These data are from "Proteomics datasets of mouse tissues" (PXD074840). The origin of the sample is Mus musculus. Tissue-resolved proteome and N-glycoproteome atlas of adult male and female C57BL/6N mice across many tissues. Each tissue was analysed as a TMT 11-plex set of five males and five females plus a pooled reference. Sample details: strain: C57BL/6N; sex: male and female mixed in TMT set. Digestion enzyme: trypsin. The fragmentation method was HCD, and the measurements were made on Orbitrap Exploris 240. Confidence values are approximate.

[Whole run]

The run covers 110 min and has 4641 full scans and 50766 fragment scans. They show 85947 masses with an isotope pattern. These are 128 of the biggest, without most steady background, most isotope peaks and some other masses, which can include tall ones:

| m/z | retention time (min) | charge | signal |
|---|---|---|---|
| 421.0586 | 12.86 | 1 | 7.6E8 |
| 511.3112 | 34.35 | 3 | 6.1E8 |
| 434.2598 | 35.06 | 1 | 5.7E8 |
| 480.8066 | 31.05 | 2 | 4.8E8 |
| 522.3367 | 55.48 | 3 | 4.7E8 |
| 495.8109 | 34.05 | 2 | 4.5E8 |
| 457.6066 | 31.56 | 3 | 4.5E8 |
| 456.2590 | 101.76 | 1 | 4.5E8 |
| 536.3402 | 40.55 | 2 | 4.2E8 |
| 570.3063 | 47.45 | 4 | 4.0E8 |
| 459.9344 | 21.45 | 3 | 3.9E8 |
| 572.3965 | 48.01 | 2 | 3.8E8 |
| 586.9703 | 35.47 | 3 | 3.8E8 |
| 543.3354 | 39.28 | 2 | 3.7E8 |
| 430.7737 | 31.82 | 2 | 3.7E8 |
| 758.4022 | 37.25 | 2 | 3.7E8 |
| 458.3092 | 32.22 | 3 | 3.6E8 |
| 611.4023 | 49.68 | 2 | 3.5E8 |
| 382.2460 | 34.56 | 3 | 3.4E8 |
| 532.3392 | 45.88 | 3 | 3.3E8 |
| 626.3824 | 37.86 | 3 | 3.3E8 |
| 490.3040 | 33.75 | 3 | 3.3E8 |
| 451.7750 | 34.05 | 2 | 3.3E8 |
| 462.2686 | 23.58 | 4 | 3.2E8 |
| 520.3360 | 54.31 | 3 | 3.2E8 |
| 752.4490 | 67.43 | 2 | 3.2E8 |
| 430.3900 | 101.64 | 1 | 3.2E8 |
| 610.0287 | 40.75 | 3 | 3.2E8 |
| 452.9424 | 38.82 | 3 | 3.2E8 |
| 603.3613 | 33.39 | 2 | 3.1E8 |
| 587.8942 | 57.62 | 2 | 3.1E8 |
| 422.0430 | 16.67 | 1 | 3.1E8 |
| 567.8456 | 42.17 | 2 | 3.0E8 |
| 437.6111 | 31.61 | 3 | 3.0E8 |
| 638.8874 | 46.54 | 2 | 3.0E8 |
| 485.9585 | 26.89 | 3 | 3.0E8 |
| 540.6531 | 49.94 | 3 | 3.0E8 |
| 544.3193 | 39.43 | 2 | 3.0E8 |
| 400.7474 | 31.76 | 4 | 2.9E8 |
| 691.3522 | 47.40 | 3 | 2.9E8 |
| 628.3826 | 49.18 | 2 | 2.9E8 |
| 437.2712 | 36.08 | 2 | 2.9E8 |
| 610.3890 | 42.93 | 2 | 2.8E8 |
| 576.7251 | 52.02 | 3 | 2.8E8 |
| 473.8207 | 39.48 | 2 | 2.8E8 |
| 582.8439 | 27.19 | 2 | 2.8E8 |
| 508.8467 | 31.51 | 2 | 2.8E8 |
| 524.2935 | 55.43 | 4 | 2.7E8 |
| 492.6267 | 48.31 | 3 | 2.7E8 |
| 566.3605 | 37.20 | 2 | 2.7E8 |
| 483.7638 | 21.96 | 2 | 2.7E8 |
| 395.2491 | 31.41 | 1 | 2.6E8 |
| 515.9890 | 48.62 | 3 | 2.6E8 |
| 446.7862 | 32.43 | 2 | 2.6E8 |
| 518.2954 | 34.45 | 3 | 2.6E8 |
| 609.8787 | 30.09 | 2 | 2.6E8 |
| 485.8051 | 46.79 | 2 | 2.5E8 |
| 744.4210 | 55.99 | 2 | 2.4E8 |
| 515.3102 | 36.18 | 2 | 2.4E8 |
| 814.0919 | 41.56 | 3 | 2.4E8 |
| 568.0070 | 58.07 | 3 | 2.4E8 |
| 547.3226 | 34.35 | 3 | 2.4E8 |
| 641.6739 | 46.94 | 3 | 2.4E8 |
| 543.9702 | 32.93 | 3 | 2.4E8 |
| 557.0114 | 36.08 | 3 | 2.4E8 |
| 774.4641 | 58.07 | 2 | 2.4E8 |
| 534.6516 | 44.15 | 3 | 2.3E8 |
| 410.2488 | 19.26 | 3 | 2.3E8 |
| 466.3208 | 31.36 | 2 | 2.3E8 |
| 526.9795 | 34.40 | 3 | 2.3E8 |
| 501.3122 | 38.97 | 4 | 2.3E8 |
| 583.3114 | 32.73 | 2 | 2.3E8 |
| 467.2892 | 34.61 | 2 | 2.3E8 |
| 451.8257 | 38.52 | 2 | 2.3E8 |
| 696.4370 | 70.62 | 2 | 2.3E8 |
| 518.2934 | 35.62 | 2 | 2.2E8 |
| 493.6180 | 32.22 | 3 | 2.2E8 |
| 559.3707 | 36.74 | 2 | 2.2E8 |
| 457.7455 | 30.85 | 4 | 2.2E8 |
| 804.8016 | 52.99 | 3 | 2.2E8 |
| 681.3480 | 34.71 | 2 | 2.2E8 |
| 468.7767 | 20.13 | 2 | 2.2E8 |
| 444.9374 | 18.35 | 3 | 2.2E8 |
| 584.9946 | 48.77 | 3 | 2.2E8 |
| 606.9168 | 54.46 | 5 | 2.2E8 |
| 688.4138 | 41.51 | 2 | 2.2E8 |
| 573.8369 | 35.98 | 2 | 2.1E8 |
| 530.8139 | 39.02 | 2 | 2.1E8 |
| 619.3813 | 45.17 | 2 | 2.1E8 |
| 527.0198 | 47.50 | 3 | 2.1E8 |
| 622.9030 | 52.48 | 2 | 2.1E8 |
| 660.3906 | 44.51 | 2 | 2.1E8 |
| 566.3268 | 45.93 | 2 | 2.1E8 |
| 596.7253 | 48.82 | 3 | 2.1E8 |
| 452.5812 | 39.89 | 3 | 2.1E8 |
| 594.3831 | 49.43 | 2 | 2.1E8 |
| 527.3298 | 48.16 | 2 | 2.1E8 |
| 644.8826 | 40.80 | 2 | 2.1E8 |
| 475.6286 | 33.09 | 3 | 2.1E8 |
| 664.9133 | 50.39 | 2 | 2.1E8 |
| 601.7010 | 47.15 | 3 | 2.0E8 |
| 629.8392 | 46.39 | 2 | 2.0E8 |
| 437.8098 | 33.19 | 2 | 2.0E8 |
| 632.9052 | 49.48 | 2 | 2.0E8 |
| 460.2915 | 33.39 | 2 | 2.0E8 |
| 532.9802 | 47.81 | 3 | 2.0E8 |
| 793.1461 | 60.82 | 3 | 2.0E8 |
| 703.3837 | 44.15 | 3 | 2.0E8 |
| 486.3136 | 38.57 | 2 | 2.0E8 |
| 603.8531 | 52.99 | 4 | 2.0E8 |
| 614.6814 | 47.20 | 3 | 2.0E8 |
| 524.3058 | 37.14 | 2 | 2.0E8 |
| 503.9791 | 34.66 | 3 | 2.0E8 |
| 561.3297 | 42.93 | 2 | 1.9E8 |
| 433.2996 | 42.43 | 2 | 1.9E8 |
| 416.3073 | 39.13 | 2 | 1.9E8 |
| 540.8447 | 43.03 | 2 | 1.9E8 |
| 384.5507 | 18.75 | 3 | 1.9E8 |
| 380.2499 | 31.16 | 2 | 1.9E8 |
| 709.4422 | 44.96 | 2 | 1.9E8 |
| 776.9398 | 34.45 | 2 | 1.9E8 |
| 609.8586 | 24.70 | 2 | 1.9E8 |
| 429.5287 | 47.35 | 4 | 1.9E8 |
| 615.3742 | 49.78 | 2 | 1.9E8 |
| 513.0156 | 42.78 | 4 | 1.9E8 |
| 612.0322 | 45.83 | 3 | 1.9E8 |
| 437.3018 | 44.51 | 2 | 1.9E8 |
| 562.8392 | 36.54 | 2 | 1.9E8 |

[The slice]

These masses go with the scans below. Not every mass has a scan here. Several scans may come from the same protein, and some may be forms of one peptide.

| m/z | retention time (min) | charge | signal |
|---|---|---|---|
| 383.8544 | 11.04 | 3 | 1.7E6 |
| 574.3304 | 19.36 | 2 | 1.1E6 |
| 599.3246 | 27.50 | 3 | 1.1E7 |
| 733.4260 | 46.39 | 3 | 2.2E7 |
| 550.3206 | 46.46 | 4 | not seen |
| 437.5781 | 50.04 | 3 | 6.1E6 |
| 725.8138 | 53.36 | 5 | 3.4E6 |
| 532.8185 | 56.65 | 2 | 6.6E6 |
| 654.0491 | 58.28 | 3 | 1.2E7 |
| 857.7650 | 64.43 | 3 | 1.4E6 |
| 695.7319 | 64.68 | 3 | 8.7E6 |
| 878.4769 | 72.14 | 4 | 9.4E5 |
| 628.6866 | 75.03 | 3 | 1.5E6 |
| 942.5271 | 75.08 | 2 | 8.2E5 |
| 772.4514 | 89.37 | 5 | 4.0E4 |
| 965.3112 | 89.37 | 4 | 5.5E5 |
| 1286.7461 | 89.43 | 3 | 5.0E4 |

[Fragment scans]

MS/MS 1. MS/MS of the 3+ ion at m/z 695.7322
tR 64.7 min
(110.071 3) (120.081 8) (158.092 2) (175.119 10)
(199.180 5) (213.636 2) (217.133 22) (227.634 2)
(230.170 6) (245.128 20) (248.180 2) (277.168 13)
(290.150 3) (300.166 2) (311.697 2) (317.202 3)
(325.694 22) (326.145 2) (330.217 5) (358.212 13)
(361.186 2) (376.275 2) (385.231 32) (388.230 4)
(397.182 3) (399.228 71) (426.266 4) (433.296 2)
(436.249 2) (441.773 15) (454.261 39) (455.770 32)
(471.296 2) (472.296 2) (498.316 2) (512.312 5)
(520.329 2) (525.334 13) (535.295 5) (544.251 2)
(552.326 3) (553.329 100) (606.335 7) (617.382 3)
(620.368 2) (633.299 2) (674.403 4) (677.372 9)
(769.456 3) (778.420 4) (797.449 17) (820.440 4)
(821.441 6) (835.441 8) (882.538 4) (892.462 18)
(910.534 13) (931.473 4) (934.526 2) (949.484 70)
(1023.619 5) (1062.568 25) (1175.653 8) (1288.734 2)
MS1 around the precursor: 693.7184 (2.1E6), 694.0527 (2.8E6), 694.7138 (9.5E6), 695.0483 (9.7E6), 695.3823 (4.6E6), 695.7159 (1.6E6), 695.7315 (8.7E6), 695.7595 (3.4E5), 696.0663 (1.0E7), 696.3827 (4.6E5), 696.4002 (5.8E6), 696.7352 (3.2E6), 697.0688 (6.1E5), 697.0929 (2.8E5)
What each peak is: y1 +K[TMT6plex] (376.275), y2 +G (433.296), y3 +S (520.329), y5 +PG (674.403), y8 +M[Oxidation]GA (949.484), y9 +I (1062.568), b10 (1023.619), b10²⁺ (512.312), y8-H2O (931.473), b9-NH3²⁺ (454.261), tag ion (230.170)
Assignment: [Acetyl]-GASGRLLRAVIM[Oxidation]GAPGSGK[TMT6plex]
Reliability: 90%
Protein: GTP:AMP phosphotransferase AK3, mitochondrial (Ak3, Q9WTP7)

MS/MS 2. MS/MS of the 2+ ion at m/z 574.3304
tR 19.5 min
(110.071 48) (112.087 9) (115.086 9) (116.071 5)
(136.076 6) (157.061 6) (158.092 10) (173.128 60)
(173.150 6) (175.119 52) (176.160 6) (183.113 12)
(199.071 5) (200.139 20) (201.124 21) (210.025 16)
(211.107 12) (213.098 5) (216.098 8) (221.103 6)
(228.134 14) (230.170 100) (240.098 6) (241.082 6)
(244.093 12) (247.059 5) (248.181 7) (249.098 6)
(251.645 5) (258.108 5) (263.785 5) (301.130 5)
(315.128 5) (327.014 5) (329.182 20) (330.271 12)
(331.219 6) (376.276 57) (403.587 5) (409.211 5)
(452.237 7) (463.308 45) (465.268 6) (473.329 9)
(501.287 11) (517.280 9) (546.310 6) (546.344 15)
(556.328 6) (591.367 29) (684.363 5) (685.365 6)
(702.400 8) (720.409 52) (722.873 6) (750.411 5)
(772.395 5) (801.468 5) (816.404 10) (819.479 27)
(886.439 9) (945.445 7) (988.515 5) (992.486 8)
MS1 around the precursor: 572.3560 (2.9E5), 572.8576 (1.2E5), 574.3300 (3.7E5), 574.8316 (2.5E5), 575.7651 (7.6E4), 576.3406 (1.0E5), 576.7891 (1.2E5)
What each peak is: y1 +K[TMT6plex] (376.276), y2 +S (463.308), y3 +Q (591.367), y4 +E (720.409), y5 +V (819.479), b2 +TV (201.124), b3 +Q (329.182), y4-H2O (702.400), y5-H2O (801.468), y6-H2O²⁺ (465.268), b2-H2O (183.113), a2 (173.128), tag ion (230.170)
Assignment: TVQVEQSK[TMT6plex]
Reliability: 99%
Protein: Septin-7 (Septin7, O55131)

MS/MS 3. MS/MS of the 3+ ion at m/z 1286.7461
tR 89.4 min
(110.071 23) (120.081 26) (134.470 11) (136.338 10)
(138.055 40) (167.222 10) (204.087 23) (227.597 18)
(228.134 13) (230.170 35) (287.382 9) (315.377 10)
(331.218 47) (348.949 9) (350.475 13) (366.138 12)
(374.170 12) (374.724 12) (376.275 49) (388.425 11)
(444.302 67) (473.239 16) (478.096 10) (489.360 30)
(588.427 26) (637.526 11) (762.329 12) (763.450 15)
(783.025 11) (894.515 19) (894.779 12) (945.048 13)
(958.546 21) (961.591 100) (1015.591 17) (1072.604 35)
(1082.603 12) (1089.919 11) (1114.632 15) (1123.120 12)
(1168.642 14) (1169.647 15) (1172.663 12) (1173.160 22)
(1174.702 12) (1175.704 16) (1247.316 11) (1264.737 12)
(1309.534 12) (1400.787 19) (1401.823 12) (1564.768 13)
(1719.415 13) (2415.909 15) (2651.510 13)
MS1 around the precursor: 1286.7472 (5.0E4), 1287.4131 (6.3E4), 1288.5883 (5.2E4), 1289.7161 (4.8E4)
What each peak is: y1 +K[TMT6plex] (376.275), y2 +I (489.360), y3 +V (588.427), y6 +PFE (961.591), y8 +NV (1174.702), y10 +NL (1401.823), b1 +[TMT6plex]-T (331.218), b2 +L (444.302), b9 (1168.642), b10²⁺ +K[TMT6plex] (763.450), b12²⁺ +VY (894.515), b13²⁺ +Q (958.546), b15²⁺ +ID (1072.604), b16²⁺ +T (1123.120), b17²⁺ +V (1172.663), internal IN (228.134), internal PFE (374.170), internal VPFE (473.239), imm. F (120.081), tag ion (230.170), b9 iso1 (1169.647), b17²⁺ iso1 (1173.160), y8 iso1 (1175.704)
Assignment: [TMT6plex]-TLPQAEALDK[TMT6plex]VYQIDTVINLNVPFEVIK[TMT6plex]
Reliability: 99%
Protein: GTP:AMP phosphotransferase AK3, mitochondrial (Ak3, Q9WTP7)

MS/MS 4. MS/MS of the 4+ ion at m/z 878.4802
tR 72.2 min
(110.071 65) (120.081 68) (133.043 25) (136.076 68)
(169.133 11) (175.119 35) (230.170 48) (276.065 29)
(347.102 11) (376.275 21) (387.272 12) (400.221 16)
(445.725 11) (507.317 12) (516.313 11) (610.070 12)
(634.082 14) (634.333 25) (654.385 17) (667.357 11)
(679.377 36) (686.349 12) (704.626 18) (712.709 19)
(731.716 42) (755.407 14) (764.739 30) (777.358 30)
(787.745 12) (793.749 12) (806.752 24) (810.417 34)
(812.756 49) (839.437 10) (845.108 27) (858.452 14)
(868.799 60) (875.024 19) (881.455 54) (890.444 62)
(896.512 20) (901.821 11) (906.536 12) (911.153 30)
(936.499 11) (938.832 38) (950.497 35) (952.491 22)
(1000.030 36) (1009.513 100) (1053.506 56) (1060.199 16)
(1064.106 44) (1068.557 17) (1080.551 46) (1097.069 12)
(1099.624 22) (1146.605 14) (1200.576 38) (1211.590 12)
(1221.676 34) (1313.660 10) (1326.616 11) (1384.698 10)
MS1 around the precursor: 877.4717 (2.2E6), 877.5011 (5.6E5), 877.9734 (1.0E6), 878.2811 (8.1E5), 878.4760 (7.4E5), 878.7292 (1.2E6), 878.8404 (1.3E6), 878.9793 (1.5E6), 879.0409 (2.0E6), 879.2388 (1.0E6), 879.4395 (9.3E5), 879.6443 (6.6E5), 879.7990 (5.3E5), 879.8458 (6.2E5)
What each peak is: y1 +K[TMT6plex] (376.275), y2 +M (507.317), y3 +F (654.385), y5 +IE (896.512), y8 +PLD (1221.676), y11²⁺ +GLK[TMT6plex] (875.024), y15²⁺ (1064.106), y16²⁺ +A (1099.624), b4 (777.358), b5 +L (890.444), b6 +Y (1053.506), b7 +F (1200.576), b8 +I (1313.660), b9 +A (1384.698), imm. H (110.071), imm. F (120.081), imm. C(cam) (133.043), imm. Y (136.076), tag ion (230.170)
Assignment: [TMT6plex]-VQC[Carbamidomethyl]C[Carbamidomethyl]LYFIAPSGHGLK[TMT6plex]PLDIEFMK[TMT6plex]
Reliability: 99%
Protein: Septin-7 (Septin7, O55131)
Probably mixed in: [TMT6plex]-IRDEDK[TMT6plex]ESTFGYVHGVSGPVVTAC[Carbamidomethyl]DMAGAAMYELVR/5 at m/z 878.64, with y1 (175.119), y3 (387.272), y4 (516.313), y5 (679.377), y6 (810.417), b5 (858.452), y7 (881.455), y8 (952.491), y9 (1009.513), y10 (1080.551), y11 (1211.590), y12 (1326.616)

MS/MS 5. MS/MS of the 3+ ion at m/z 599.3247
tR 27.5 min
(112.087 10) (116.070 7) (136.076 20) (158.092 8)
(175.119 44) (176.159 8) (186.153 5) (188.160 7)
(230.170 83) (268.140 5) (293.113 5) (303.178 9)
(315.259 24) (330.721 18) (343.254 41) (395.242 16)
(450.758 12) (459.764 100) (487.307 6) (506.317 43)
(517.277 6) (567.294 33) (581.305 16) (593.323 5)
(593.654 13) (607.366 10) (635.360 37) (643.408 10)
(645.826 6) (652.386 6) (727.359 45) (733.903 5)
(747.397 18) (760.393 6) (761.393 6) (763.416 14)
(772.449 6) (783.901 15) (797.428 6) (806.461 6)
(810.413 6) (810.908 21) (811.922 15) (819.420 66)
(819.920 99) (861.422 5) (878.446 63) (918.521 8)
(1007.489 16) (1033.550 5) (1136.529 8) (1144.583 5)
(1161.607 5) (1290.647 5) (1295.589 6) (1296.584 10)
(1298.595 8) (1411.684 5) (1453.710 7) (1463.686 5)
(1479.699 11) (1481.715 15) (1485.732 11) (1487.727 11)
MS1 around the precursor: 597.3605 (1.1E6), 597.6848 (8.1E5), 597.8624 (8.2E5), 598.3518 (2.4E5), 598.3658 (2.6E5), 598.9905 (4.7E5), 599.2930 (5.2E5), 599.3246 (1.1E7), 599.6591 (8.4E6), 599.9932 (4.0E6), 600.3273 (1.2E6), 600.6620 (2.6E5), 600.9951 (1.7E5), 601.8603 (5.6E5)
What each peak is: y1 +R (175.119), y2 +Q (303.178), y3²⁺ +K[TMT6plex] (330.721), y4²⁺ +E (395.242), y5 +E (918.521), y5²⁺ (459.764), y6 +D (1033.550), y6²⁺ (517.277), y7 +Q (1161.607), y7²⁺ (581.305), y8 +E (1290.647), y8²⁺ (645.826), y9 +Y (1453.710), y9²⁺ (727.359), b1 +[TMT6plex]-I (343.254), b2 +Y (506.317), b3 +E (635.360), b4 +Q (763.416), b5 +D (878.446), b6 +E (1007.489), b7 +E (1136.529), b8²⁺ +K[TMT6plex] (747.397), y1-NH3 (158.092), y3-NH3 (643.408), y4-NH3 (772.449), y5-H2O²⁺ (450.758), y7-NH3 (1144.583), b5-NH3 (861.422), a1 (315.259), a3 (607.366), precursor-H2O³⁺ (593.323), precursor-NH3³⁺ (593.654), internal YE (293.113), internal EK[TMT6plex] (487.307), imm. R-NH3 (112.087), imm. Y (136.076), tag ion (230.170)
Assignment: [TMT6plex]-IYEQDEEK[TMT6plex]QR
Reliability: 99%
Protein: Glyoxalase domain-containing protein 4 (Glod4, Q9CPV4)

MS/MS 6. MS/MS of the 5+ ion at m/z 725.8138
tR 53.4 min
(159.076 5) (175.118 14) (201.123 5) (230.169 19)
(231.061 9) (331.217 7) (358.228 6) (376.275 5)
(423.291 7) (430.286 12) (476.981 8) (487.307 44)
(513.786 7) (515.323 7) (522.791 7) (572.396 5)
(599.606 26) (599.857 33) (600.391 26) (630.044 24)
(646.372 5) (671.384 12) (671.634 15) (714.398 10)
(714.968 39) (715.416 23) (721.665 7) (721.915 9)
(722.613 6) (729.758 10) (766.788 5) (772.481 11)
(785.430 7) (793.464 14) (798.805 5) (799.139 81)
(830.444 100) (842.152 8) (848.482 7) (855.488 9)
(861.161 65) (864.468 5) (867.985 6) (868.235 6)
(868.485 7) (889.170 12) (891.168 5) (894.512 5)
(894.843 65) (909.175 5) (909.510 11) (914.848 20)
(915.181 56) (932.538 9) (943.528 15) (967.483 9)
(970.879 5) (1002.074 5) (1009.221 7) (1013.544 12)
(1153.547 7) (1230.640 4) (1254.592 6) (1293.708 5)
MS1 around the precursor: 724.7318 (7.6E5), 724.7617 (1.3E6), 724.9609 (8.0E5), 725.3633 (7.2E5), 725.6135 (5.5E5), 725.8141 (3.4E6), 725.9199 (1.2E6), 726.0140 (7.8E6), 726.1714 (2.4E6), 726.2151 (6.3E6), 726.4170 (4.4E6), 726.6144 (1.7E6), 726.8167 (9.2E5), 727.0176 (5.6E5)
What each peak is: y1 +R (175.118), y5²⁺ (423.291), y8²⁺ +K[TMT6plex]PE (714.968), y8³⁺ (476.981), y9²⁺ +D (772.481), y9³⁺ (515.323), y11²⁺ +ED (894.512), y15³⁺ (766.788), y16³⁺ +P (799.139), y17³⁺ +E (842.152), y18³⁺ +G (861.161), y19³⁺ +T (894.843), y20³⁺ +L (932.538), y21³⁺ +D (970.879), y22³⁺ +D (1009.221), b1 +[TMT6plex]-T (331.217), b2 +V (430.286), b3 +G (487.307), b4 +I (600.391), b5 +D (715.416), b6 +D (830.444), b7 +L (943.528), b10 +TGE (1230.640), a4 (572.396), internal TG (159.076), internal TV (201.123), internal DD (231.061), tag ion (230.169)
Assignment: [TMT6plex]-TVGIDDLTGEPLIQREDDK[TMT6plex]PETVIK[TMT6plex]R
Reliability: 99%
Protein: GTP:AMP phosphotransferase AK3, mitochondrial (Ak3, Q9WTP7)

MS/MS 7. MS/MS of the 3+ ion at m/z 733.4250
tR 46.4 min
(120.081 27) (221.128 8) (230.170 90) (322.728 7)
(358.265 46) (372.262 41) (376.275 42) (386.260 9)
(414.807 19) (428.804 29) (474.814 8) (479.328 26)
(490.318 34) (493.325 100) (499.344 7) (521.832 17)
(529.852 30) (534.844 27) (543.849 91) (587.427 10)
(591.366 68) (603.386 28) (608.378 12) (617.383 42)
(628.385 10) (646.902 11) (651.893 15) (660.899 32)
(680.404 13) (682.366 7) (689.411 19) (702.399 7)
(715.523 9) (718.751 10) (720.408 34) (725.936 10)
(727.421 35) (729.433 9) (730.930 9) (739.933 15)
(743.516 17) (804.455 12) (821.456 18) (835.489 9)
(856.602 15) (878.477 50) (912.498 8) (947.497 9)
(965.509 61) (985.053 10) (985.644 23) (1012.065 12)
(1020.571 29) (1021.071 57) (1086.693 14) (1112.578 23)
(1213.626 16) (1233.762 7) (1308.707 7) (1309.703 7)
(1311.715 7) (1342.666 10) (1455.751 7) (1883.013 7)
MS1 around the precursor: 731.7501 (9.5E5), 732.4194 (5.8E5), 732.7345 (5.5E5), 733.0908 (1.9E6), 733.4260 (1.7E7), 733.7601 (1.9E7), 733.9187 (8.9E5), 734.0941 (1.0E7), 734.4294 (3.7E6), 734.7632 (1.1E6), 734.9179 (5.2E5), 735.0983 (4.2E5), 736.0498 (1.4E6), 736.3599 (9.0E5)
What each peak is: y1 +K[TMT6plex] (376.275), y2 +N (490.318), y3 +T (591.366), y4 +E (720.408), y5 +T (821.456), y6 +G (878.477), y7 +S (965.509), y8 +F (1112.578), y9 +T (1213.626), y10 +E (1342.666), y11 +L (1455.751), b1 +[TMT6plex]-K[TMT6plex] (587.427), b2²⁺ +G (322.728), b3 +V (743.516), b3²⁺ (372.262), b4 +L (856.602), b4²⁺ (428.804), b5 +E (985.644), b5²⁺ (493.325), b6 +T (1086.693), b6²⁺ (543.849), b7 +F (1233.762), b7²⁺ (617.383), b8²⁺ +S (660.899), b9²⁺ +G (689.411), b10²⁺ +T (739.933), b11²⁺ +E (804.455), y1-H2O (358.265), y4-H2O (702.399), y7-H2O (947.497), b6-H2O²⁺ (534.844), b7-H2O²⁺ (608.378), b8-H2O²⁺ (651.893), b9-H2O²⁺ (680.404), b10-H2O²⁺ (730.930), a3 (715.523), precursor-H2O³⁺ (727.421), imm. F (120.081), tag ion (230.170)
Assignment: [TMT6plex]-K[TMT6plex]GVLETFSGTETNK[TMT6plex]
Reliability: 99%
Protein: GTP:AMP phosphotransferase AK3, mitochondrial (Ak3, Q9WTP7)

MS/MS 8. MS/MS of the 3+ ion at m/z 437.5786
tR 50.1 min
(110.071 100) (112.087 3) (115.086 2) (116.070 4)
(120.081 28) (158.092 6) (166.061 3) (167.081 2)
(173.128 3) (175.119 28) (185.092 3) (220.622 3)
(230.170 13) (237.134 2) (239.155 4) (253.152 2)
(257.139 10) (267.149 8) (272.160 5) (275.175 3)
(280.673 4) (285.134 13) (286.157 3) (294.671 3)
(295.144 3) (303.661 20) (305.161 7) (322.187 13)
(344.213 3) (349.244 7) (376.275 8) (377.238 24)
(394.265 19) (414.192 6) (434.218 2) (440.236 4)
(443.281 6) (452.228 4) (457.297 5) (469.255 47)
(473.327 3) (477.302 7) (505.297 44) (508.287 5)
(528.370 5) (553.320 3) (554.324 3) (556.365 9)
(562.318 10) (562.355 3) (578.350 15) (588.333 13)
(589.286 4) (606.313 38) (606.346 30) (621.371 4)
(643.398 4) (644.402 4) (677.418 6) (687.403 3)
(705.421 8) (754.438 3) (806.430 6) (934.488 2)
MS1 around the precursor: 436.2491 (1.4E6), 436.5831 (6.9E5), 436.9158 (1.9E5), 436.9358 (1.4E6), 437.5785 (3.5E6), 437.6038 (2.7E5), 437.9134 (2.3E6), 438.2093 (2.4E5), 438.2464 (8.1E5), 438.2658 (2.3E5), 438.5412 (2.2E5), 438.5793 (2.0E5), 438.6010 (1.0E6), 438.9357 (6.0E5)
What each peak is: y1 +R (175.119), y2 +F (322.187), y3 +F (469.255), y4 +H (606.313), y4²⁺ (303.661), y6 +TV (806.430), y7 +Q (934.488), b1 +[TMT6plex]-F (377.238), b2 +Q (505.297), b3 +T (606.346), y1-NH3 (158.092), y2-NH3 (305.161), y3-NH3 (452.228), y4-NH3 (589.286), y4-NH3²⁺ (295.144), b3-H2O (588.333), b4-H2O (687.403), a1 (349.244), a2 (477.302), a3 (578.350), internal VH (237.134), internal HF-CO (257.139), internal HF (285.134), imm. H (110.071), imm. R-NH3 (112.087), imm. F (120.081), tag ion (230.170)
Assignment: [TMT6plex]-FQTVHFFR
Reliability: 99%
Protein: Glyoxalase domain-containing protein 4 (Glod4, Q9CPV4)

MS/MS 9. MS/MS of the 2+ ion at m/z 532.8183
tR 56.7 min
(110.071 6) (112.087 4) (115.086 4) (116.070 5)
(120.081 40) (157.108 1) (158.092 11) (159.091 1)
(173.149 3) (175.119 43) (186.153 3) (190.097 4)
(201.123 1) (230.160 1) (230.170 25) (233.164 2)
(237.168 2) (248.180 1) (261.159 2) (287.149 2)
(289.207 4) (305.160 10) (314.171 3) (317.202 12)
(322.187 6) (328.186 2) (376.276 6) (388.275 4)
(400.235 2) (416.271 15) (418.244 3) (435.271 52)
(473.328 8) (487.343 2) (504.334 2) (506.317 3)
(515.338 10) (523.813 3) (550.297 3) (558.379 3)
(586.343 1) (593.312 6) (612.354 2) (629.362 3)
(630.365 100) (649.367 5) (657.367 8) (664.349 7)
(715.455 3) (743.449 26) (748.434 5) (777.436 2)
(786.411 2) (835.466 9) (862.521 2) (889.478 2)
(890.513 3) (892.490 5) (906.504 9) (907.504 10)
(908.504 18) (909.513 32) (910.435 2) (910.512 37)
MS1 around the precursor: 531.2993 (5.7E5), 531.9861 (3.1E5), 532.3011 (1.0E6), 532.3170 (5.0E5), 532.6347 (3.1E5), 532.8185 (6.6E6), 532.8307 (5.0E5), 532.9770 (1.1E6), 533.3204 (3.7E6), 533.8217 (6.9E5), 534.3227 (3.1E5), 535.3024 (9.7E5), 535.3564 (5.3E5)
What each peak is: y1 +R (175.119), y2 +F (322.187), y3 +L (435.271), y4 +D (550.297), y5 +V (649.367), y6 +V (748.434), b1 +[TMT6plex]-S (317.202), b2 +V (416.271), b3 +V (515.338), b4 +D (630.365), b5 +L (743.449), b6 +F (890.513), y1-H2O (157.108), y1-NH3 (158.092), y2-NH3 (305.160), y3-NH3 (418.244), b4-H2O (612.354), a1 (289.207), a2 (388.275), a3 (487.343), a5 (715.455), a6 (862.521), precursor-H2O²⁺ (523.813), internal LF-CO (233.164), internal LF (261.159), internal VVD (314.171), internal VDL (328.186), imm. R-NH3 (112.087), imm. F (120.081), tag ion (230.170)
Assignment: [TMT6plex]-SVVDLFR
Reliability: 99%
Protein: N-acetyltransferase family 8 member 3 (Nat8f3, Q9JIY8) (or a close relative)

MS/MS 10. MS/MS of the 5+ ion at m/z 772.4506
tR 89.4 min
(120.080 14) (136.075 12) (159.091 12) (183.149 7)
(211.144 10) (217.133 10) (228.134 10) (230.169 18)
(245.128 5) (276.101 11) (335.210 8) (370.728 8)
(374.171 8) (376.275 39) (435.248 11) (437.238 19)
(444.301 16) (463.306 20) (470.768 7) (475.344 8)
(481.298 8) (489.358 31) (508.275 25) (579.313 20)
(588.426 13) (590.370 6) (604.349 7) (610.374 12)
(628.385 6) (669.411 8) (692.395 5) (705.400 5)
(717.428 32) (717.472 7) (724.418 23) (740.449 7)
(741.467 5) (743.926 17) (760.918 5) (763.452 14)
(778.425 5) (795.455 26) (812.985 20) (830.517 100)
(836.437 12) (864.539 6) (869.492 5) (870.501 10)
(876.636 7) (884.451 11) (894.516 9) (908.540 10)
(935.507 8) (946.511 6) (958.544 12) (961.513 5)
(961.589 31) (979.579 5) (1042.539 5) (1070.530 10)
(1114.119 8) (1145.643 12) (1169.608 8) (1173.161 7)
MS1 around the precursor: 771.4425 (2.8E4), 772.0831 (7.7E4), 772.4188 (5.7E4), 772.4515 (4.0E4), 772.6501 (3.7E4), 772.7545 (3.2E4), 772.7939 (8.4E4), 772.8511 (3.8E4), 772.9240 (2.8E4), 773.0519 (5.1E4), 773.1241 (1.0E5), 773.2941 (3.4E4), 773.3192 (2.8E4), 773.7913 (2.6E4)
The same neutral mass as scan 3, at another charge and at about the same time. Recurring here: that scan's b2, b10²⁺, b12²⁺, b13²⁺, y1, y2, y3 and y6.
What each peak is: y1 +K[TMT6plex] (376.275), y2 +I (489.358), y3 +V (588.426), y4 +E (717.472), y5 +F (864.539), y6 +P (961.589), y6²⁺ (481.298), b2 +[TMT6plex]-TL (444.301), b4 +PQ (669.411), b5 +A (740.449), b6 +E (869.492), b10²⁺ (763.452), b11²⁺ +V (812.985), b12²⁺ +Y (894.516), b13²⁺ +Q (958.544), b16-H2O²⁺ (1114.119), internal PFE (374.171), imm. F (120.080), imm. Y (136.075), tag ion (230.169)
Assignment: [TMT6plex]-TLPQAEALDK[TMT6plex]VYQIDTVINLNVPFEVIK[TMT6plex]
Reliability: 99%
Protein: GTP:AMP phosphotransferase AK3, mitochondrial (Ak3, Q9WTP7)
Probably mixed in: [TMT6plex]-MYVFGGWVPLVMDDVK[TMT6plex]/3 at m/z 772.08, with y2 (475.344), y3 (590.370), y4 (705.400), y5 (836.437), b6 (884.451), y6 (935.507), b7 (1070.530), y8 (1145.643)

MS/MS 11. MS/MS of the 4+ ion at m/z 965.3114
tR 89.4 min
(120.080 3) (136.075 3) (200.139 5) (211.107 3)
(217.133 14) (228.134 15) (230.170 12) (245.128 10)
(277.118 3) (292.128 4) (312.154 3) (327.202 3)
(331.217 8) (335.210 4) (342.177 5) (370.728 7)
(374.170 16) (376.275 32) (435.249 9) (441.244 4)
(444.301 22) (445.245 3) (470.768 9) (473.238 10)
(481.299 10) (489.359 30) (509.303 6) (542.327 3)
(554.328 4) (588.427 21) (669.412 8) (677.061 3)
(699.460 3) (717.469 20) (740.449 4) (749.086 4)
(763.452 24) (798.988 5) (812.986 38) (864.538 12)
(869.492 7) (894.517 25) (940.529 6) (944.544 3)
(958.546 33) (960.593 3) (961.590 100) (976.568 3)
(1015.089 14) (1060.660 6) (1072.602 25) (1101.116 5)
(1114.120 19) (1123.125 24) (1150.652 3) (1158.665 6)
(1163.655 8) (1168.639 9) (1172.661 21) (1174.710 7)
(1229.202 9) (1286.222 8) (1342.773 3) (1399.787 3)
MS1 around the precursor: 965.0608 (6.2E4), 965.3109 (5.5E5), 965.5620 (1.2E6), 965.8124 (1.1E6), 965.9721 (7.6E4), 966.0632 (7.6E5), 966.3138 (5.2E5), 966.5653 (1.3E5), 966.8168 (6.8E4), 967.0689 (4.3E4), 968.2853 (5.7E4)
Same neutral mass as scan 3, in a different charge state and at about the same time. Shared peaks include that scan's b15²⁺, b16²⁺, b17²⁺, y1, y2, y3, y6 and y8.
What each peak is: y1 +K[TMT6plex] (376.275), y2 +I (489.359), y3 +V (588.427), y4 +E (717.469), y5 +F (864.538), y6 +P (961.590), y6²⁺ (481.299), y7 +V (1060.660), y8 +N (1174.710), b1 +[TMT6plex]-T (331.217), b2 +L (444.301), b4 +PQ (669.412), b5 +A (740.449), b6 +E (869.492), b7 +A (940.529), b9 +LD (1168.639), b10²⁺ +K[TMT6plex] (763.452), b11²⁺ +V (812.986), b12²⁺ +Y (894.517), b13²⁺ +Q (958.546), b14²⁺ +I (1015.089), b15²⁺ +D (1072.602), b16²⁺ +T (1123.125), b17²⁺ +V (1172.661), b18²⁺ +I (1229.202), b19²⁺ +N (1286.222), b20²⁺ +L (1342.773), b21²⁺ +N (1399.787), y4-H2O (699.460), y12-NH3²⁺ (798.988), y18-NH3²⁺ (1158.665), b16-H2O²⁺ (1114.120), b17-H2O²⁺ (1163.655), internal IN-CO (200.139), internal PF-CO (217.133), internal IN (228.134), internal PF (245.128), internal FE (277.118), internal YQ (292.128), internal VIN (327.202), internal NLN (342.177), internal PFE (374.170), internal NLNV (441.244), internal VPFE (473.238), imm. F (120.080), imm. Y (136.075), tag ion (230.170)
Assignment: [TMT6plex]-TLPQAEALDK[TMT6plex]VYQIDTVINLNVPFEVIK[TMT6plex]
Reliability: 99%
Protein: GTP:AMP phosphotransferase AK3, mitochondrial (Ak3, Q9WTP7)

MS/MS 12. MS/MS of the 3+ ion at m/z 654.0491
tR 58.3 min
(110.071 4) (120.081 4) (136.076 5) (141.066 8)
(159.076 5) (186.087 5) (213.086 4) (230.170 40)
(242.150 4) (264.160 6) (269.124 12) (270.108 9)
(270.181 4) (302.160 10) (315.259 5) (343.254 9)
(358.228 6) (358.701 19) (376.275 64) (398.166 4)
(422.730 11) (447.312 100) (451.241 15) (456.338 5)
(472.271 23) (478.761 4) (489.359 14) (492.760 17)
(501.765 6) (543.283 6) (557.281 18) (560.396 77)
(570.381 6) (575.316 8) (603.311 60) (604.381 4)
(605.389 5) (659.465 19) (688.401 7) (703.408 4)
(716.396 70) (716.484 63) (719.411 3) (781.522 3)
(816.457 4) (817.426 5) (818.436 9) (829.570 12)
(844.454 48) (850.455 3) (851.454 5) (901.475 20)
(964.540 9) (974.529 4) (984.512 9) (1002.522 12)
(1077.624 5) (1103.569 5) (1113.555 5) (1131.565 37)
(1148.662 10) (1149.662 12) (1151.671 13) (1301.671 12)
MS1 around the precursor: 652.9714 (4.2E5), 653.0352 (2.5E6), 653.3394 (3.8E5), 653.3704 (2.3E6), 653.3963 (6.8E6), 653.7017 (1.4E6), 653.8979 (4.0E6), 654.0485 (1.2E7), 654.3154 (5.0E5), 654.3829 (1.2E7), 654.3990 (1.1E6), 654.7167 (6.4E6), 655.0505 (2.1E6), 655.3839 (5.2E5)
What each peak is: y1 +K[TMT6plex] (376.275), y2 +A (447.312), y3 +L (560.396), y4 +V (659.465), y5 +G (716.484), y6 +I (829.570), b1 +[TMT6plex]-Q (358.228), b2 +N (472.271), b3 +M (603.311), b4 +L (716.396), b5 +Q (844.454), b6 +G (901.475), b7 +T (1002.522), b8 +E (1131.565), b10 +IG (1301.671), b7-H2O (984.512), b8-H2O (1113.555), a3 (575.316), a4 (688.401), a5 (816.457), a7 (974.529), a8 (1103.569), internal GT-H2O (141.066), internal GT (159.076), internal QG (186.087), internal LQ (242.150), internal IGV (270.181), tag ion (230.170)
Assignment: [TMT6plex]-QNMLQGTEIGVLAK[TMT6plex]
Reliability: 99%
Protein: GTP:AMP phosphotransferase AK3, mitochondrial (Ak3, Q9WTP7)

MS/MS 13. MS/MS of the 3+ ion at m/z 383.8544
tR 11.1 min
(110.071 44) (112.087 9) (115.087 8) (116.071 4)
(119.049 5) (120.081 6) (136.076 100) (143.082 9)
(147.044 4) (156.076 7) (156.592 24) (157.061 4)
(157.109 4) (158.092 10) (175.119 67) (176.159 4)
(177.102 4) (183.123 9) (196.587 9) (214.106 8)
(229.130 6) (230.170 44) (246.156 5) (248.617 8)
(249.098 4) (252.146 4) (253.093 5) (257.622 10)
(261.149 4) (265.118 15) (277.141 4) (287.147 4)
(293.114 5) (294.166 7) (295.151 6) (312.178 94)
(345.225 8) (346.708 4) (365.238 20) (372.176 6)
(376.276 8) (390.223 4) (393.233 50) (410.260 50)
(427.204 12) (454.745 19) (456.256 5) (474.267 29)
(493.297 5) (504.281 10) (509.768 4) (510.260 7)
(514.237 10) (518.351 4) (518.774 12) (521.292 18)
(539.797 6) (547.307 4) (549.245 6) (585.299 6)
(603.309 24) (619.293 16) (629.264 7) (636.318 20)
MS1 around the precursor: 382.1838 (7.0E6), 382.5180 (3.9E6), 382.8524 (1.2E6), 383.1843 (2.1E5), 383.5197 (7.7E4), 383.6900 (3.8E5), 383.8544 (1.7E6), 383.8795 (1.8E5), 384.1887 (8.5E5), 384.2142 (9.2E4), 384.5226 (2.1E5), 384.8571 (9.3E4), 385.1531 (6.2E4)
What each peak is: y1 +R (175.119), y2 +H (312.178), y2²⁺ (156.592), y3 +D (427.204), y3²⁺ (214.106), y4 +S (514.237), y4²⁺ (257.622), y5 +D (629.264), b1 +[TMT6plex]-Y (393.233), b2 +Q (521.292), b3 +D (636.318), y1-H2O (157.109), y1-NH3 (158.092), y2-H2O (294.166), y2-NH3 (295.151), y4-H2O²⁺ (248.617), b3-NH3 (619.293), a1 (365.238), a2 (493.297), internal DH (253.093), imm. H (110.071), imm. R-NH3 (112.087), imm. Y (136.076), tag ion (230.170)
Assignment: [TMT6plex]-YQDSDHR
Reliability: 99%
Protein: N-acetyltransferase family 8 member 3 (Nat8f3, Q9JIY8) (or a close relative)

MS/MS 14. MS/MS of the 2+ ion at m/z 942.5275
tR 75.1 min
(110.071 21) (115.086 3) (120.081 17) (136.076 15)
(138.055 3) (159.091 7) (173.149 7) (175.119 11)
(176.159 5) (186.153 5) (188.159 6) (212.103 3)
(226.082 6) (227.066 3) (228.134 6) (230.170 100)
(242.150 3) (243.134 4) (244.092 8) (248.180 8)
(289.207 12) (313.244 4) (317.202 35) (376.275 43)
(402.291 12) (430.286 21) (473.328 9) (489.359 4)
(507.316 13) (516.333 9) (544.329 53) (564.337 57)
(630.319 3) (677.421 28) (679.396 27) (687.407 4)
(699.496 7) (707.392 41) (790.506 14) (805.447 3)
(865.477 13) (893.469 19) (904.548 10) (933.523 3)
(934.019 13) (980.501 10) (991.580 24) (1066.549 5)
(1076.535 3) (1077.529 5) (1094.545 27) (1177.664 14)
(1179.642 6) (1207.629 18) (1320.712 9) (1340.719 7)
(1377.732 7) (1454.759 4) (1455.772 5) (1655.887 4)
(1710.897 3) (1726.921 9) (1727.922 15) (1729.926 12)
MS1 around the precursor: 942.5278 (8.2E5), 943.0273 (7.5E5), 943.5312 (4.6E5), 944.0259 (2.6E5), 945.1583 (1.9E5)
What each peak is: y1 +K[TMT6plex] (376.275), y2 +M (507.316), y3 +G (564.337), y4 +L (677.421), y5 +L (790.506), y6 +N (904.548), y7 +S (991.580), y8 +W (1177.664), y9 +Y (1340.719), y10 +N (1454.759), b1 +[TMT6plex]-S (317.202), b2 +L (430.286), b3 +N (544.329), b4 +Y (707.392), b5 +W (893.469), b6 +S (980.501), b7 +N (1094.545), b8 +L (1207.629), b9 +L (1320.712), b10 +G (1377.732), b7-H2O (1076.535), a1 (289.207), a2 (402.291), a3 (516.333), a4 (679.396), a5 (865.477), a7 (1066.549), precursor-H2O²⁺ (933.523), precursor-NH3²⁺ (934.019), internal LN (228.134), imm. Y (136.076), imm. W (159.091), tag ion (230.170), y10 iso1 (1455.772)
Assignment: [TMT6plex]-SLNYWSNLLGMK[TMT6plex]
Reliability: 99%
Protein: Glyoxalase domain-containing protein 4 (Glod4, Q9CPV4)

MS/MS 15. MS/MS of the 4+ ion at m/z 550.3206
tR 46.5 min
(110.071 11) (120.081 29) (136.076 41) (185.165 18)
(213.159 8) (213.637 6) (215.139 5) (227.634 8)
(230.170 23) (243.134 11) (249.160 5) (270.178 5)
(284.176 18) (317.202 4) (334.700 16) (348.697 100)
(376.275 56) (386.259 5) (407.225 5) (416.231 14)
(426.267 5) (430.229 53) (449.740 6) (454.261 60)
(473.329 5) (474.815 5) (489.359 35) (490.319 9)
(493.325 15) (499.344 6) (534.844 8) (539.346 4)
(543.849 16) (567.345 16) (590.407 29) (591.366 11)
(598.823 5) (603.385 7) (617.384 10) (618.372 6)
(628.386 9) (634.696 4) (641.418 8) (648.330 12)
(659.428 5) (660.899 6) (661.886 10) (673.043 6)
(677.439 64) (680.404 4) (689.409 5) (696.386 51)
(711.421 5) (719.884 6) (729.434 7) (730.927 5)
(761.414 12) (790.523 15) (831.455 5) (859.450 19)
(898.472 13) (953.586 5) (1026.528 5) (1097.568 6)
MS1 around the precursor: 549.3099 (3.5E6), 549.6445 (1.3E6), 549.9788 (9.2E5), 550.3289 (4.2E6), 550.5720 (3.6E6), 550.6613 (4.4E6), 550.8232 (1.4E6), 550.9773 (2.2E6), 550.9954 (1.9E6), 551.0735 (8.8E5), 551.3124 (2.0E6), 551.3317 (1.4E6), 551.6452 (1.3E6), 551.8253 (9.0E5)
Same neutral mass as scan 7, in a different charge state and at about the same time. The peaks in common include scan 7's b5²⁺, b6²⁺, b7²⁺, b8²⁺, b9²⁺, y1, y2 and y3.
What each peak is: y1 +K[TMT6plex] (376.275), y2 +N (490.319), y3 +T (591.366), b5²⁺ (493.325), b6²⁺ +T (543.849), b7²⁺ +F (617.384), b8²⁺ +S (660.899), b9²⁺ +G (689.409), b6-H2O²⁺ (534.844), b9-H2O²⁺ (680.404), b10-H2O²⁺ (730.927), imm. F (120.081), tag ion (230.170)
Assignment: [TMT6plex]-K[TMT6plex]GVLETFSGTETNK[TMT6plex]
Reliability: 99%
Protein: GTP:AMP phosphotransferase AK3, mitochondrial (Ak3, Q9WTP7)
Probably mixed in: [TMT6plex]-SHLEYLSTLK[TMT6plex]/3 at m/z 550.33, with b2 (454.261), y2 (489.359), b3 (567.345), y3 (590.407), y4 (677.439), b4 (696.386), y5 (790.523), b5 (859.450), y6 (953.586)

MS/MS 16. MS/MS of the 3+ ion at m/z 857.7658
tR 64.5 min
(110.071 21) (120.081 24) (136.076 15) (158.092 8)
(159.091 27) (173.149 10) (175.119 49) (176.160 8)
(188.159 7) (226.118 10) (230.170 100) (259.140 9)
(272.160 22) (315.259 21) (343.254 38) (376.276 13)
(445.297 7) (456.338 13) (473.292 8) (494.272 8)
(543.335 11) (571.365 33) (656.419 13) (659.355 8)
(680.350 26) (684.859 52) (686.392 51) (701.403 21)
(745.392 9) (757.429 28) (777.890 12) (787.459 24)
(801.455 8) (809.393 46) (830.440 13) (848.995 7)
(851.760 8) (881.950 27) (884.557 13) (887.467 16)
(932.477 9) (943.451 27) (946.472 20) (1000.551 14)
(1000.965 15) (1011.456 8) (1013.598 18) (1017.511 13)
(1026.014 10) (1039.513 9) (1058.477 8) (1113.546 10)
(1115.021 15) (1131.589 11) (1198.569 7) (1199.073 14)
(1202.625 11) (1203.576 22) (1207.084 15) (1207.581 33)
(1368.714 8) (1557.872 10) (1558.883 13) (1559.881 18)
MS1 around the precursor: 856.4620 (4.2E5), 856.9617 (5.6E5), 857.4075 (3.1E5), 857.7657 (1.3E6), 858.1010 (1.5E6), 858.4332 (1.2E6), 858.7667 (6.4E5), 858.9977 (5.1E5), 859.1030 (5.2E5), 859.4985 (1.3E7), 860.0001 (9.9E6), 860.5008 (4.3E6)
What each peak is: y1 +R (175.119), y4 +FAT (494.272), y5 +W (680.350), y6 +E (809.393), y8 +SD (1011.456), y9 +K[TMT6plex] (1368.714), y9²⁺ (684.859), y11²⁺ +AD (777.890), y14²⁺ +AME (943.451), y15²⁺ +D (1000.965), y16²⁺ +D (1058.477), y17²⁺ +L (1115.021), b1 +[TMT6plex]-L (343.254), b2 +L (456.338), b3 +D (571.365), b4 +D (686.392), b5 +A (757.429), b7 +ME (1017.511), b9 +AD (1203.576), b12²⁺ +K[TMT6plex]SD (881.950), b13²⁺ +E (946.472), b14²⁺ +W (1039.513), y1-NH3 (158.092), y2-NH3 (259.140), a1 (315.259), precursor-H2O³⁺ (851.760), internal K[TMT6plex]S (445.297), internal DK[TMT6plex] (473.292), imm. F (120.081), imm. W (159.091), tag ion (230.170)
Assignment: [TMT6plex]-LLDDAMEADK[TMT6plex]SDEWFATR
Reliability: 99%
Protein: Glyoxalase domain-containing protein 4 (Glod4, Q9CPV4)

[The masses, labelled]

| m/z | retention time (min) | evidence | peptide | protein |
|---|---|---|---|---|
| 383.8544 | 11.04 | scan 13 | [TMT6plex]-YQDSDHR | Nat8f3 (or a close relative) |
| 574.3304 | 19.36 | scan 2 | TVQVEQSK[TMT6plex] | Septin7 |
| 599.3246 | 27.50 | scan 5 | [TMT6plex]-IYEQDEEK[TMT6plex]QR | Glod4 |
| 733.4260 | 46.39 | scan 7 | [TMT6plex]-K[TMT6plex]GVLETFSGTETNK[TMT6plex] | Ak3 |
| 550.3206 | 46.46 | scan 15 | [TMT6plex]-K[TMT6plex]GVLETFSGTETNK[TMT6plex] | Ak3 |
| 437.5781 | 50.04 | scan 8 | [TMT6plex]-FQTVHFFR | Glod4 |
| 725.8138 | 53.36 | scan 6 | [TMT6plex]-TVGIDDLTGEPLIQREDDK[TMT6plex]PETVIK[TMT6plex]R | Ak3 |
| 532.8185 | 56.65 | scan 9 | [TMT6plex]-SVVDLFR | Nat8f3 (or a close relative) |
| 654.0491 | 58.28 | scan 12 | [TMT6plex]-QNMLQGTEIGVLAK[TMT6plex] | Ak3 |
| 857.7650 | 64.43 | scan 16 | [TMT6plex]-LLDDAMEADK[TMT6plex]SDEWFATR | Glod4 |
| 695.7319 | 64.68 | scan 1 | [Acetyl]-GASGRLLRAVIM[Oxidation]GAPGSGK[TMT6plex] | Ak3 |
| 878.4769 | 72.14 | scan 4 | [TMT6plex]-VQC[Carbamidomethyl]C[Carbamidomethyl]LYFIAPSGHGLK[TMT6plex]PLDIEFMK[TMT6plex] | Septin7 |
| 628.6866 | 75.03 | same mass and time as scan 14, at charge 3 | [TMT6plex]-SLNYWSNLLGMK[TMT6plex] | Glod4 |
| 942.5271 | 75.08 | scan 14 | [TMT6plex]-SLNYWSNLLGMK[TMT6plex] | Glod4 |
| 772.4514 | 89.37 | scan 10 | [TMT6plex]-TLPQAEALDK[TMT6plex]VYQIDTVINLNVPFEVIK[TMT6plex] | Ak3 |
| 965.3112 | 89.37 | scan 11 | [TMT6plex]-TLPQAEALDK[TMT6plex]VYQIDTVINLNVPFEVIK[TMT6plex] | Ak3 |
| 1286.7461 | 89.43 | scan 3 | [TMT6plex]-TLPQAEALDK[TMT6plex]VYQIDTVINLNVPFEVIK[TMT6plex] | Ak3 |

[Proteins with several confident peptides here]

- Scans 1, 3, 6, 7, 10, 11, 12 and 15: 5 peptides of GTP:AMP phosphotransferase AK3, mitochondrial (Ak3, Q9WTP7). These scans cover residues 2-20, 44-57, 95-122, 147-172 and 190-203 of its 227 residues.
- Scans 2 and 4: 2 peptides of Septin-7 (Septin7, O55131). These scans cover residues 89-96 and 157-180 of its 436 residues.
- Scans 5, 8, 14 and 16: 4 peptides of Glyoxalase domain-containing protein 4 (Glod4, Q9CPV4). These scans cover residues 17-24, 151-172 and 274-291 of its 298 residues.
- Scans 9 and 13: 2 peptides of N-acetyltransferase family 8 member 3 (Nat8f3, Q9JIY8). These scans cover residues 9-22 of its 226 residues. Each could also come from a close relative.